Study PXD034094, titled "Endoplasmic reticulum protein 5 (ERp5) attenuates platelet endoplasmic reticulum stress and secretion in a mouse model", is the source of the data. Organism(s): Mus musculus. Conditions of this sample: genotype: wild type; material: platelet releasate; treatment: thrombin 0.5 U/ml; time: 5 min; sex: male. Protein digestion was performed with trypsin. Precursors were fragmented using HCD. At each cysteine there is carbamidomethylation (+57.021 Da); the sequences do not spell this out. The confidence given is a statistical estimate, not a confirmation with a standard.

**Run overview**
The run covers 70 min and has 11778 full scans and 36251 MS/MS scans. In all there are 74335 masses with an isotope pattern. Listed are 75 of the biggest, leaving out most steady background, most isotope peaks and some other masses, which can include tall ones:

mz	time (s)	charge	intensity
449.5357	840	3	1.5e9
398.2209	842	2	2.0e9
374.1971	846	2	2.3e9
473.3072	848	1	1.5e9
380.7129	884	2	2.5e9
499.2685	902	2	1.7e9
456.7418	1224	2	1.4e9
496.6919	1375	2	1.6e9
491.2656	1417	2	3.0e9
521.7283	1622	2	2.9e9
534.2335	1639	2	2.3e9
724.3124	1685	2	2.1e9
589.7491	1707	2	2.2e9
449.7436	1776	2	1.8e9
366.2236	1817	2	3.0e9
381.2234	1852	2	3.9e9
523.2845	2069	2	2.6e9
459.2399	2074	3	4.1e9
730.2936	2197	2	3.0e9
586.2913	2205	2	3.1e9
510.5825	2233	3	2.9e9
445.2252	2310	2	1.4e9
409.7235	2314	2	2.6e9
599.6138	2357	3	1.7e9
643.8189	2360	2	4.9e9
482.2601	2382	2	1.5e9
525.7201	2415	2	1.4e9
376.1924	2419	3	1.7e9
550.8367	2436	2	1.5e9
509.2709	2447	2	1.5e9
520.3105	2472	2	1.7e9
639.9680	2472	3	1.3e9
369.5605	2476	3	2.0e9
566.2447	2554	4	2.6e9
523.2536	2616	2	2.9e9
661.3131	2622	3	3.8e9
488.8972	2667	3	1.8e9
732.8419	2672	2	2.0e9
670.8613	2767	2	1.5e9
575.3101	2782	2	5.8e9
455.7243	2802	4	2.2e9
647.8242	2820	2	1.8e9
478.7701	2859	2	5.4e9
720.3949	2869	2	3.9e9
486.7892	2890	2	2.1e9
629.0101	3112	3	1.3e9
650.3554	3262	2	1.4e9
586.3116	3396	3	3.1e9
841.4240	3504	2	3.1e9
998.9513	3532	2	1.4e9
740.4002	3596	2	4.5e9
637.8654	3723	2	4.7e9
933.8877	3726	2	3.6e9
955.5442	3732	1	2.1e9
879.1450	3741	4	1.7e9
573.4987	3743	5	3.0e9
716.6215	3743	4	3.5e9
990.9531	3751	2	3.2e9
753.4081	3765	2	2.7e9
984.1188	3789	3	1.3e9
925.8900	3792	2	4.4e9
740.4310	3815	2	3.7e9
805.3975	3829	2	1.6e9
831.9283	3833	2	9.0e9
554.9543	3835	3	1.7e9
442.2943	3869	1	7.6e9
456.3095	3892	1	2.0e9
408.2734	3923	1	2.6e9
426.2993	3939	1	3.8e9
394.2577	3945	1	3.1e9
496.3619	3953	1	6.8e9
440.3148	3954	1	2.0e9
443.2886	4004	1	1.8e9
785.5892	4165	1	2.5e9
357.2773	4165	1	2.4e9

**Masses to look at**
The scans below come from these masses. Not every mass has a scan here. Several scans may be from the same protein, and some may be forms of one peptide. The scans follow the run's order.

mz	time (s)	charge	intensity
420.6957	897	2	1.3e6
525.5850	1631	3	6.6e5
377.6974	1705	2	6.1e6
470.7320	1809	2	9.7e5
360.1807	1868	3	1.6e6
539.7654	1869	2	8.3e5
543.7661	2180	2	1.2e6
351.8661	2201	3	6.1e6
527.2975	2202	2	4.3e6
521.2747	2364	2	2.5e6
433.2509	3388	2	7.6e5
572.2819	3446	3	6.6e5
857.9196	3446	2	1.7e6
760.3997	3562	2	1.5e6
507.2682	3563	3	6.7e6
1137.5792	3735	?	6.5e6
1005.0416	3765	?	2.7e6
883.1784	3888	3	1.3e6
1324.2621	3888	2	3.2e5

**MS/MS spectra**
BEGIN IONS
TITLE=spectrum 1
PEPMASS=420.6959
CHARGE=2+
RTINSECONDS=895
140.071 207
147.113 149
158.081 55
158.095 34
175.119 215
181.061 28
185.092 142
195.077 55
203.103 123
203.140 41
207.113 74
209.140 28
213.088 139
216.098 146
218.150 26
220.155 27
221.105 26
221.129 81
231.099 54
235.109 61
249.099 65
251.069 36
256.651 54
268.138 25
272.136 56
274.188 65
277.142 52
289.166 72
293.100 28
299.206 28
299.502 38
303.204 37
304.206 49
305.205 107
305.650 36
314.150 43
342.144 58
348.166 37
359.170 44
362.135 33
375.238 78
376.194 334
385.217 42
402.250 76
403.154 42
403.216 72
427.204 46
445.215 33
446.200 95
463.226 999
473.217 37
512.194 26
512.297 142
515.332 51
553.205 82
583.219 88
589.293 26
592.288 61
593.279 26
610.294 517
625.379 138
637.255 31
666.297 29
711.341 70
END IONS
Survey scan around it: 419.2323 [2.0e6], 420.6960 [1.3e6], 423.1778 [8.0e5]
Peak identities:
mz,ion
463.226,y4
610.294,y5
376.194,y3
175.119,y1
213.088,b2-18
203.103,a2
446.200,y4-17
207.113,internal-FS-28
289.166,y2
711.341,y6
592.288,y5-18
235.109,internal-FS
272.136,y2-17
231.099,b2
359.170,y3-17
305.650,y5^2+
158.095,y1-17
445.215,y4-18
Hits:
1) ETFSSNR (confidence 99%)

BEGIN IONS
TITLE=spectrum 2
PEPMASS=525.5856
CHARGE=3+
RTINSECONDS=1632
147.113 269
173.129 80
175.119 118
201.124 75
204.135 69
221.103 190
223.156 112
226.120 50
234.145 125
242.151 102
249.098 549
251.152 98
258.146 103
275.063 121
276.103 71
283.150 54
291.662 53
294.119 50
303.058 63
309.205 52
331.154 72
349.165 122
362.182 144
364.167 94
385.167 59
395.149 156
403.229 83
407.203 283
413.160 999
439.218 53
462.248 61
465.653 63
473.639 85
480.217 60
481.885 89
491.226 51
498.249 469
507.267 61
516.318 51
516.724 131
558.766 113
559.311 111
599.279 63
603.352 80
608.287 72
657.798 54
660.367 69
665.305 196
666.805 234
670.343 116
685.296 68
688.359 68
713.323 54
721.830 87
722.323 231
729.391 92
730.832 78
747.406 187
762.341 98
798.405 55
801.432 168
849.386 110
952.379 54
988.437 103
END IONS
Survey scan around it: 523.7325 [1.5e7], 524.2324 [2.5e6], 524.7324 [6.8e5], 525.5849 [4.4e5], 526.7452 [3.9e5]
Peak identities:
mz,ion
147.113,y1
666.805,y12^2+
722.323,y13-17^2+
665.305,y6
558.766,y10^2+
988.437,y9
242.151,b2
364.167,y3
721.830,y13-18^2+
730.832,y13^2+
608.287,y5
204.135,y2
657.798,y12-18^2+
Hits:
1) IQTDKGEHGPFCGK with an M+1 precursor (confidence 99%)

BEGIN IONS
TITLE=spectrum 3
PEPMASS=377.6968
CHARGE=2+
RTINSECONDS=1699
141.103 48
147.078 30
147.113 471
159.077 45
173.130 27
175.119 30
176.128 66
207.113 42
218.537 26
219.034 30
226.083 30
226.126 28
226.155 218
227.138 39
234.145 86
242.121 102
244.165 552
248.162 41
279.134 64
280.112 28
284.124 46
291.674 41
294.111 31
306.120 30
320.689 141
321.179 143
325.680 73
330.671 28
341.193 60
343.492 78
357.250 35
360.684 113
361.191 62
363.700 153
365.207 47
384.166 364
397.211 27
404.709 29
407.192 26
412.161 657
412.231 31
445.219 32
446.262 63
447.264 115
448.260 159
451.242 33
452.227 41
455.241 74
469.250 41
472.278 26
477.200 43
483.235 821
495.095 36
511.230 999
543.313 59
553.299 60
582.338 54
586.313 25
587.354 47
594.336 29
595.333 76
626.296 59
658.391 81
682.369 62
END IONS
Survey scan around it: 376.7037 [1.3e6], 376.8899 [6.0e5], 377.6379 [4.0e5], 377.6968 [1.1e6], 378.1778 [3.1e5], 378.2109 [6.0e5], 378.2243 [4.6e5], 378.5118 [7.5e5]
Peak identities: -
Hits: no confident match

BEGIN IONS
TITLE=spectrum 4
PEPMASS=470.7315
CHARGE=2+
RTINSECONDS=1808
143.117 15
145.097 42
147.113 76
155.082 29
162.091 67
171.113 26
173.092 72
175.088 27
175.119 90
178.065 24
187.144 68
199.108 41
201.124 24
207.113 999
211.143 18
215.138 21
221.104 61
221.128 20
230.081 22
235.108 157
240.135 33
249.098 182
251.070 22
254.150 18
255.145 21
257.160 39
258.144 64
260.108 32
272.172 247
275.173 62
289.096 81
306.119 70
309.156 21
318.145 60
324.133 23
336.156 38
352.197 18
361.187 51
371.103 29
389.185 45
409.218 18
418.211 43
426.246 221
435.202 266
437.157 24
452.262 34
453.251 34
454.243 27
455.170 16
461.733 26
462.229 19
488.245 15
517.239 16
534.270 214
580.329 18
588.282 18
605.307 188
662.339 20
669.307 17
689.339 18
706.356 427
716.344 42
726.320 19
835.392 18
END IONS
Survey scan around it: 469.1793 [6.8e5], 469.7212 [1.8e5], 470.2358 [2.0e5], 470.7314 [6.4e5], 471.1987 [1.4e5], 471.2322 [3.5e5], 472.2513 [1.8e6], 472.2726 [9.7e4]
Peak identities:
mz,ion
207.113,a2
706.356,y6
435.202,y3
534.270,y4
605.307,y5
235.108,b2
289.096,internal-CQ
147.113,y1
173.092,internal-TA
258.144,y2-17
275.173,y2
318.145,b3-18
389.185,b4-18
418.211,y7-18^2+
145.097,internal-TA-28
257.160,y2-18
336.156,b3
260.108,internal-VC
155.082,internal-TA-18
171.113,internal-AV
588.282,y5-17
517.239,y4-17
143.117,internal-AV-28
488.245,b5-18
Hits:
1) SFTAVCQK (confidence 99%)

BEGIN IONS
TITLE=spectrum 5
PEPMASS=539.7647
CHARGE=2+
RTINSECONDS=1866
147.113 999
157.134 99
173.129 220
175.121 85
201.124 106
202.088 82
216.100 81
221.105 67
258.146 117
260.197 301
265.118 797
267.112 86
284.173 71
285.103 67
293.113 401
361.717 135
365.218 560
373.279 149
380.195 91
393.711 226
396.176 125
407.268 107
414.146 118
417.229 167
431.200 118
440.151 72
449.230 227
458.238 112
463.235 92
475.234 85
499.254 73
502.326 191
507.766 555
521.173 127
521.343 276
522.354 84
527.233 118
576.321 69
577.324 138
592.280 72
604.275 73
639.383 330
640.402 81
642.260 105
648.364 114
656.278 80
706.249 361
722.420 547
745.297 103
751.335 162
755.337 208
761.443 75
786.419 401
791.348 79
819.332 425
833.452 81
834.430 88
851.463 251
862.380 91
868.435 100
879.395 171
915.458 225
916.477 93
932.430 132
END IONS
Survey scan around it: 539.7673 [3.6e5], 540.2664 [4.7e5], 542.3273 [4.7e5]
Peak identities:
mz,ion
147.113,y1
265.118,a2
507.766,precursor-64^2+
722.420,y6-64
819.332,b6
293.113,b2
786.419,y6
706.249,b5
639.383,y5
260.197,y2
851.463,y7-64
449.230,y7-18^2+
393.711,y6^2+
915.458,y7
755.337,b6-64
502.326,y4
373.279,y3
932.430,b7
414.146,internal-EM[Oxidation]H
458.238,y7^2+
380.195,internal-HEL
440.151,b3
285.103,internal-M[Oxidation]H
Hits:
1) YEM[Oxidation]HELLK (confidence 99%)

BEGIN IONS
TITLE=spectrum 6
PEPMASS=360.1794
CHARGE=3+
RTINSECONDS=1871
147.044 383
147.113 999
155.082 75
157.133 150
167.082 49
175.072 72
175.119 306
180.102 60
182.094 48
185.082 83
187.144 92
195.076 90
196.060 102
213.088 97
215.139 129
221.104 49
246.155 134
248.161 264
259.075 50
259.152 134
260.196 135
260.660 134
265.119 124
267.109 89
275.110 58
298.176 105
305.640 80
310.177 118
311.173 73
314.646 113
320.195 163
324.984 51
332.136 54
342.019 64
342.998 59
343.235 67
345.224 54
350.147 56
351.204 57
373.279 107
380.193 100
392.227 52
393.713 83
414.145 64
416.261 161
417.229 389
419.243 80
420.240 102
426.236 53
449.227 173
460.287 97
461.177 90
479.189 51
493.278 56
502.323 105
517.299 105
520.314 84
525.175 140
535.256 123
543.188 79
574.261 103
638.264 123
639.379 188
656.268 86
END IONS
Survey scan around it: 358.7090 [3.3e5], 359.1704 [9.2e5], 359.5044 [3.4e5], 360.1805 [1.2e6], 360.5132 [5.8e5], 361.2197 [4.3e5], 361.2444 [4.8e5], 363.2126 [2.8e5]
The same neutral mass as scan 5, at another charge and at about the same time. Shared peaks include scan 5's y1, y2, y3, y4, y5 and y6^2+.
Peak identities:
mz,ion
147.113,y1
639.379,y5
449.227,y7-18^2+
320.195,y5^2+
260.196,y2
265.119,a2
373.279,y3
502.323,y4
380.193,internal-HEL
187.144,y3^2+
393.713,y6^2+
543.188,internal-EM[Oxidation]HE
414.145,internal-EM[Oxidation]H
493.278,internal-HELL
Hits:
1) YEM[Oxidation]HELLK (confidence 99%)

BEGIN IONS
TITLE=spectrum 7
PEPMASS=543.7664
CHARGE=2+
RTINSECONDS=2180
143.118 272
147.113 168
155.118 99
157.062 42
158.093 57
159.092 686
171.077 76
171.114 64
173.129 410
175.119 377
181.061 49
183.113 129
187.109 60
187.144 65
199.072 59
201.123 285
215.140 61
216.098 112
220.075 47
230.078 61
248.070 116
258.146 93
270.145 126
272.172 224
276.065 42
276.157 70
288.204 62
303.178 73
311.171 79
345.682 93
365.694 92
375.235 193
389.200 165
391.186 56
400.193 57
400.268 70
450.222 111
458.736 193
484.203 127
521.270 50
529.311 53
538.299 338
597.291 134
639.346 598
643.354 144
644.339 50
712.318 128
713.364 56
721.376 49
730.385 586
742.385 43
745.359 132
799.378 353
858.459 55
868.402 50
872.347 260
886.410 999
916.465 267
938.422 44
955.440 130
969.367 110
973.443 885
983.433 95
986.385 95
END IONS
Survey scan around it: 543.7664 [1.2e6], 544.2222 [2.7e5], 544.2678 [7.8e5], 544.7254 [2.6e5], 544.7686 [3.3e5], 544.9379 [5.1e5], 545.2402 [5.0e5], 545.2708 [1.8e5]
Peak identities:
mz,ion
886.410,y7
973.443,y8
639.346,y5
173.129,a2
175.119,y1
799.378,y6
538.299,y4
201.123,b2
375.235,y3
955.440,y8-18
183.113,b2-18
270.145,b3-18
248.070,internal-SC
311.171,y5-18^2+
288.204,y2
400.193,y6^2+
158.093,y1-17
391.186,y6-18^2+
521.270,y4-17
868.402,y7-18
220.075,internal-SC-28
Hits:
1) LSSCTYSIR (confidence 99%)

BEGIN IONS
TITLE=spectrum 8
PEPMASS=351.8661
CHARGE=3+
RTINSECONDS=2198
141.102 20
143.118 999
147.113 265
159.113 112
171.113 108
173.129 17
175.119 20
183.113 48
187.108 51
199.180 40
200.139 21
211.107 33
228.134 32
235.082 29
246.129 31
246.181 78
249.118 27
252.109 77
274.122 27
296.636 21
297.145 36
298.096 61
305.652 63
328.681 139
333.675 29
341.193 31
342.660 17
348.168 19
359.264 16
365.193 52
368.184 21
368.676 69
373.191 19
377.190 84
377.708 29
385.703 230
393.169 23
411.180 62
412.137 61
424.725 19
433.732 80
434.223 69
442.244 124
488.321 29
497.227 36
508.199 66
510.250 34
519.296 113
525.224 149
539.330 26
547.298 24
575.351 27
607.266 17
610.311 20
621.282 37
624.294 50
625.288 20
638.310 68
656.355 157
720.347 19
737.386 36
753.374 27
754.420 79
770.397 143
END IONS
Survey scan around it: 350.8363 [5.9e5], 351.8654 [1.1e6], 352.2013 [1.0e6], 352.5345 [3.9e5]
Peak identities:
mz,ion
143.118,a2
147.113,y1
385.703,y6^2+
656.355,y5
525.224,internal-INHC
770.397,y6
328.681,y5^2+
442.244,y7^2+
519.296,y4
171.113,b2
377.190,y6-17^2+
433.732,y7-17^2+
246.181,y2
252.109,internal-NH
411.180,internal-HCI
298.096,internal-HC
412.137,internal-NHC
365.193,internal-INH
510.250,internal-HCIV
228.134,internal-IN
246.129,internal-CI-28
753.374,y6-17
274.122,internal-CI
200.139,internal-IN-28
373.191,internal-CIV
348.168,b6^2+
359.264,y3
Hits:
1) GLINHCIVK (confidence 99%)

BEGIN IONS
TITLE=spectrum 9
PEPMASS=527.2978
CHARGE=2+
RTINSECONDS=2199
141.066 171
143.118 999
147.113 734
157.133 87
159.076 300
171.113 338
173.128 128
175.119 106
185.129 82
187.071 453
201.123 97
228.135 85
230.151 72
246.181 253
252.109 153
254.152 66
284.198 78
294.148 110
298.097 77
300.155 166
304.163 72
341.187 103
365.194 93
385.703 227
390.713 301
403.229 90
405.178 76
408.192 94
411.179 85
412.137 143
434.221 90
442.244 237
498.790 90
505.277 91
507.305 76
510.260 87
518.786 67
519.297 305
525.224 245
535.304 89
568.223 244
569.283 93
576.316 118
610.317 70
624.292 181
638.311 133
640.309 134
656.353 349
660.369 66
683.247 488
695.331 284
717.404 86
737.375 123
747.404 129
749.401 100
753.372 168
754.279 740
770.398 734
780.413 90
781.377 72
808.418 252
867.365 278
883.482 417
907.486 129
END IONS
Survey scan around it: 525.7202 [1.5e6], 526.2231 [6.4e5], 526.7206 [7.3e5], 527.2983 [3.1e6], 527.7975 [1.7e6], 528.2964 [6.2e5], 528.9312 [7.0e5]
The same neutral mass as scan 8, in a different charge state and at about the same time. Shared peaks include scan 8's b2, y1, y2, y4, y5, y6, y6^2+ and y7^2+.
Peak identities:
mz,ion
143.118,a2
147.113,y1
770.398,y6
883.482,y7
656.353,y5
171.113,b2
519.297,y4
695.331,b6
246.181,y2
808.418,b7
525.224,internal-INHC
442.244,y7^2+
385.703,y6^2+
753.372,y6-17
252.109,internal-NH
412.137,internal-NHC
907.486,b8
365.194,internal-INH
498.790,y8^2+
535.304,b5
411.179,internal-HCI
228.135,internal-IN
284.198,b3
298.097,internal-HC
507.305,a5
518.786,precursor-17^2+
Hits:
1) GLINHCIVK (confidence 99%)

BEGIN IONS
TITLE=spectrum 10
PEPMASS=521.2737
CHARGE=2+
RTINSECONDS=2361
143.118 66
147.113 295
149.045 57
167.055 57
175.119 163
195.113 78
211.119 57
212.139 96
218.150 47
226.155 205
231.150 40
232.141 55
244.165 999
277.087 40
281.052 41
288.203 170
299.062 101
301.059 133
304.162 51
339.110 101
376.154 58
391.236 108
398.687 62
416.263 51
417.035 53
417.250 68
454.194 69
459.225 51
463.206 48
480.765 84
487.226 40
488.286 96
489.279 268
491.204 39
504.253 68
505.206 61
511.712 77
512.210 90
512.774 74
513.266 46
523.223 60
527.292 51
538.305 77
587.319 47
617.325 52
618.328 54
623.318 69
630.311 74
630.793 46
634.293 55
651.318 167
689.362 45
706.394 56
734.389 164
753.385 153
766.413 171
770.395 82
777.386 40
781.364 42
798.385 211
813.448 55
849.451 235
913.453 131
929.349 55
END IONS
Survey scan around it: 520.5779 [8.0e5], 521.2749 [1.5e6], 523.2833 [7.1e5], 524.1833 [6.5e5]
Peak identities:
mz,ion
244.165,y2
147.113,y1
489.279,precursor-64^2+
849.451,y7-64
798.385,b6
226.155,y2-18
766.413,y6
651.318,b5
734.389,b6-64
913.453,y7
391.236,y3
212.139,b2-64
770.395,a6
538.305,y4
623.318,a5
504.253,b4
523.223,internal-M[Oxidation]EVF
376.154,internal-M[Oxidation]EV
634.293,b5-17
587.319,b5-64
781.364,b6-17
487.226,b4-17
Hits:
1) KM[Oxidation]EVFFPK (confidence 99%)

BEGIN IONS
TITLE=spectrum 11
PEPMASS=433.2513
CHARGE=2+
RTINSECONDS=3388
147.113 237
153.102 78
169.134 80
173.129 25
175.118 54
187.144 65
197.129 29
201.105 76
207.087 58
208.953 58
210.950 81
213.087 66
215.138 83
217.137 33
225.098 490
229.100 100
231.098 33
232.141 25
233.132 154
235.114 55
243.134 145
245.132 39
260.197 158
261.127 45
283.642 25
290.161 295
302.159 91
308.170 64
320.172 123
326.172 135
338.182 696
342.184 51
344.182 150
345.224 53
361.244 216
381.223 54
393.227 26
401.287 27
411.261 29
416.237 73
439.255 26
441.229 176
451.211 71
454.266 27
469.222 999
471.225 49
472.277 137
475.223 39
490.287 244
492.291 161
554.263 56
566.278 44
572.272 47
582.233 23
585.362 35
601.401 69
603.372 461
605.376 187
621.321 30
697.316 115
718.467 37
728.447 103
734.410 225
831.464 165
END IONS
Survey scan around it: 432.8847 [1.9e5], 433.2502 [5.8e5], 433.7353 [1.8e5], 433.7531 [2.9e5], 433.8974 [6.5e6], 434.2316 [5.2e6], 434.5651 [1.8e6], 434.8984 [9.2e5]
Peak identities:
mz,ion
605.376,y5
492.291,y4
233.132,a2
175.118,y1
345.224,y3
261.127,b2
718.467,y6
197.129,b2-64
232.141,y2
Hits:
1) M[Oxidation]LLFLGR (confidence 90%)
Likely also present: HSLMPMLETLK [z=3] - y1 147.113, b2 225.098, y2 260.197, b3 338.182, y3 361.244, b4 469.222, y4 490.287, b5 566.278, y5 603.372, b6 697.316, y6 734.410, y7 831.464

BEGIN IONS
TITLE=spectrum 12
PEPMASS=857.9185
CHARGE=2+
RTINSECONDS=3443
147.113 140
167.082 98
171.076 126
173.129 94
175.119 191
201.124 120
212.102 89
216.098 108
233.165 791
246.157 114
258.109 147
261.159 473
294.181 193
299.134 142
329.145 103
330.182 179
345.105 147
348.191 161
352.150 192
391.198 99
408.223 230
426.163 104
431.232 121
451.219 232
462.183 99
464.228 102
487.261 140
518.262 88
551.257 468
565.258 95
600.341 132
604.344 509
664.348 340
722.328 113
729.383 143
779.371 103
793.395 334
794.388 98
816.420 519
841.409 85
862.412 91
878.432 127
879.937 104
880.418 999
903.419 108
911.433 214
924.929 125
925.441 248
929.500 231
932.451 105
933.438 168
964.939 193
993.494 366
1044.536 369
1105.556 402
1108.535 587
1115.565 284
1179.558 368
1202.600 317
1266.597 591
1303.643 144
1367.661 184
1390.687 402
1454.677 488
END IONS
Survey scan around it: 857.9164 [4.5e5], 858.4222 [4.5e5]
Peak identities:
mz,ion
880.418,y8
233.165,a2
1266.597,y12
1108.535,y10
816.420,y8-64
1454.677,y14
261.159,b2
551.257,y5
1390.687,y14-64
1044.536,y10-64
1179.558,y11
993.494,y9
664.348,y6
793.395,y7
1202.600,y12-64
1115.565,y11-64
929.500,y9-64
175.119,y1
1367.661,y13
330.182,b3-18
348.191,b3
1303.643,y13-64
729.383,y7-64
487.261,y5-64
600.341,y6-64
431.232,b4-18
201.124,internal-LS
246.157,y2
722.328,b7
464.228,y4
173.129,internal-LS-28
862.412,y8-18
518.262,b5-18
Hits:
1) LFSTSADLSELSAM[Oxidation]AR (confidence 99%)

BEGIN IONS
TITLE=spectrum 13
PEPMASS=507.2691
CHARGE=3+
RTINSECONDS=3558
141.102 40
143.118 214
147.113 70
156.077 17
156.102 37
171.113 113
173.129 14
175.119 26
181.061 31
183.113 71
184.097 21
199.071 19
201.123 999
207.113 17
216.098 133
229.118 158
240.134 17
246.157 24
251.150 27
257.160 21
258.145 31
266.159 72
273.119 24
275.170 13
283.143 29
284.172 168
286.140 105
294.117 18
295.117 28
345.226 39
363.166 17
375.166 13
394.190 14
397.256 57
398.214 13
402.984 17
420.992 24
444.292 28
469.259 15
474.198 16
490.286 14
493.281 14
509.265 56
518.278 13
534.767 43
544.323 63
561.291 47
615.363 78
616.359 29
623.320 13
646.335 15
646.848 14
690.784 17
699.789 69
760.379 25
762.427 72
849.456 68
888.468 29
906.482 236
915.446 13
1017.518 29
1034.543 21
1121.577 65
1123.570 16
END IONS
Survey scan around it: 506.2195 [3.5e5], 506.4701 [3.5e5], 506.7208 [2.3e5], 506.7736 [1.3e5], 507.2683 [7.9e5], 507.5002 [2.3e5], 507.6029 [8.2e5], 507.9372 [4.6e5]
Peak identities:
mz,ion
201.123,a2
906.482,y8
143.118,internal-LG-28
284.172,y2
229.118,b2
216.098,internal-SQ
171.113,internal-LG
286.140,b3
615.363,y5
762.427,y6
266.159,y2-18
147.113,y1
849.456,y7
1121.577,y10
544.323,y4
397.256,y3
509.265,y9-17^2+
561.291,y10^2+
258.145,a3
888.468,y8-18
1017.518,y9-17
251.150,internal-IH
273.119,internal-SQG
1034.543,y9
363.166,internal-GSFA
469.259,internal-AFIH
Hits:
1) DLGLSQGSFAFIHK (confidence 99%)

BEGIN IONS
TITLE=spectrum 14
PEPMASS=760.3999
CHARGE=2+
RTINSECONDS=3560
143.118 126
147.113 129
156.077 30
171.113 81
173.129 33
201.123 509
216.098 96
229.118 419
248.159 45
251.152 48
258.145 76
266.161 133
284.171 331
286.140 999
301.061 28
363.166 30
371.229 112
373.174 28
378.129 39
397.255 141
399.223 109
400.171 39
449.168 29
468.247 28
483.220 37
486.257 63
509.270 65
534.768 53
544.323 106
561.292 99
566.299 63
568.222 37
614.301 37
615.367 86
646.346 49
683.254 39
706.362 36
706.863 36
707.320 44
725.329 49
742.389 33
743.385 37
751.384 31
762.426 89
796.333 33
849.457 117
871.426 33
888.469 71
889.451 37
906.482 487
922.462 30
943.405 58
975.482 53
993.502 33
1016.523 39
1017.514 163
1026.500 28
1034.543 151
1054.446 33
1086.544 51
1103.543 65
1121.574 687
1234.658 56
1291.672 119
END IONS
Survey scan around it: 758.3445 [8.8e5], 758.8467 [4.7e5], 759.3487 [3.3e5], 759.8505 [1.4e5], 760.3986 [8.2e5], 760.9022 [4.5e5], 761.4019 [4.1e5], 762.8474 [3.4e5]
Same neutral mass as scan 13, in a different charge state and at about the same time. Shared peaks include that scan's y4, y5, y6, y7, y8, y9, y10 and y10^2+.
Peak identities:
mz,ion
286.140,b3
1121.574,y10
201.123,a2
906.482,y8
229.118,b2
284.171,y2
1017.514,y9-17
1034.543,y9
397.255,y3
266.161,y2-18
147.113,y1
143.118,internal-LG-28
1291.672,y12
849.457,y7
371.229,a4
399.223,b4
544.323,y4
561.292,y10^2+
216.098,internal-SQ
762.426,y6
615.367,y5
171.113,internal-LG
258.145,a3
888.469,y8-18
486.257,b5
1234.658,y11
646.346,y12^2+
251.152,internal-IH
1016.523,y9-18
889.451,y8-17
751.384,precursor-18^2+
363.166,internal-GSFA
468.247,b5-18
Hits:
1) DLGLSQGSFAFIHK (confidence 99%)

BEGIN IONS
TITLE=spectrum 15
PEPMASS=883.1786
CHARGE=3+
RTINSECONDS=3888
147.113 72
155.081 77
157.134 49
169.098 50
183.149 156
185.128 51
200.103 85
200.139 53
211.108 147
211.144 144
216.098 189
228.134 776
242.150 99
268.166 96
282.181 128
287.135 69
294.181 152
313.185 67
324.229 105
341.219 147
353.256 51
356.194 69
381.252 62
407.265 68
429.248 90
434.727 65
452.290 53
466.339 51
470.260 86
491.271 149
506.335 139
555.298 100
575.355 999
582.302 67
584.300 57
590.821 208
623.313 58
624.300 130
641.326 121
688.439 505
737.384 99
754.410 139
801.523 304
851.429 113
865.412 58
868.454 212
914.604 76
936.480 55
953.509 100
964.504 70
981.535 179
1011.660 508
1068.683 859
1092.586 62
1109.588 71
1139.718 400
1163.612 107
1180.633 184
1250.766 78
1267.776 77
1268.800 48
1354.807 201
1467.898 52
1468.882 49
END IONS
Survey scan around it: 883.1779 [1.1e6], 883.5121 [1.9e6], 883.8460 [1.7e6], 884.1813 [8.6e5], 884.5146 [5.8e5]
Peak identities:
mz,ion
575.355,y5
1068.683,y10
228.134,b2
1011.660,y9
688.439,y6
1139.718,y11
801.523,y7
868.454,b8
1354.807,y13
216.098,internal-SQ
1180.633,b11
981.535,b9
183.149,internal-PL-28
294.181,y2
211.108,b2-17
341.219,b3
211.144,internal-PL
754.410,b7
506.335,y9^2+
624.300,b6-17
282.181,internal-LPA
641.326,b6
851.429,b8-17
1163.612,b11-17
324.229,internal-PLI
242.150,internal-QI
737.384,b7-17
268.166,internal-GPL
429.248,internal-PALF
470.260,b4
200.103,internal-QA
155.081,internal-GP
1267.776,y12
914.604,y8
147.113,y1
1109.588,b10
964.504,b9-17
287.135,internal-SQA
356.194,internal-NLQ
407.265,y3
313.185,internal-LQA
381.252,internal-GPLI
623.313,b6-18
584.300,b5
200.139,a2
1467.898,y14
185.128,internal-AL
169.098,internal-PA
157.134,internal-AL-28
Hits:
1) VQIENGLNLQALSQAGPLILPALFK (confidence 99%)

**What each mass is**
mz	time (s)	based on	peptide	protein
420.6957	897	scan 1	ETFSSNR	Serpina10
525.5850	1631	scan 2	IQTDKGEHGPFCGK with an M+1 precursor	Masp2
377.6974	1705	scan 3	unlabelled	-
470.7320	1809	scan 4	SFTAVCQK	Masp2
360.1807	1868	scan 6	YEM[Oxidation]HELLK	Serpina10
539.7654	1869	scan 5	YEM[Oxidation]HELLK	Serpina10
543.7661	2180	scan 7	LSSCTYSIR	Masp2
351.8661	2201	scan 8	GLINHCIVK	Serpina10
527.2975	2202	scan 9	GLINHCIVK	Serpina10
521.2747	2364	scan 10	KM[Oxidation]EVFFPK	Serpina10
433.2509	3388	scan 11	M[Oxidation]LLFLGR	Serpina10
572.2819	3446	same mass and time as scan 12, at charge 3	LFSTSADLSELSAM[Oxidation]AR	Serpina10
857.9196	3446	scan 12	LFSTSADLSELSAM[Oxidation]AR	Serpina10
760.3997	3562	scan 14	DLGLSQGSFAFIHK	Serpina10
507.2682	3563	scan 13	DLGLSQGSFAFIHK	Serpina10
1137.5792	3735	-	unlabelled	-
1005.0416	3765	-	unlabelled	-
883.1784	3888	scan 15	VQIENGLNLQALSQAGPLILPALFK	Serpina10
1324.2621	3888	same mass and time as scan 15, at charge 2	VQIENGLNLQALSQAGPLILPALFK	Serpina10

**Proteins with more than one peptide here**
- Scans 1, 5, 6, 8, 9, 10, 11, 12, 13, 14 and 15: 8 peptides of Protein Z-dependent protease inhibitor (Serpina10, Q8R121). These scans cover residues 126-150, 154-174, 207-215, 336-343, 350-357, 364-379 and 435-441 of its 448 residues.
- Scans 2, 4 and 7: 3 peptides of Mannan-binding lectin serine protease 2 (Masp2, Q91WP0). These scans cover residues 208-216, 248-261 and 343-350 of its 685 residues.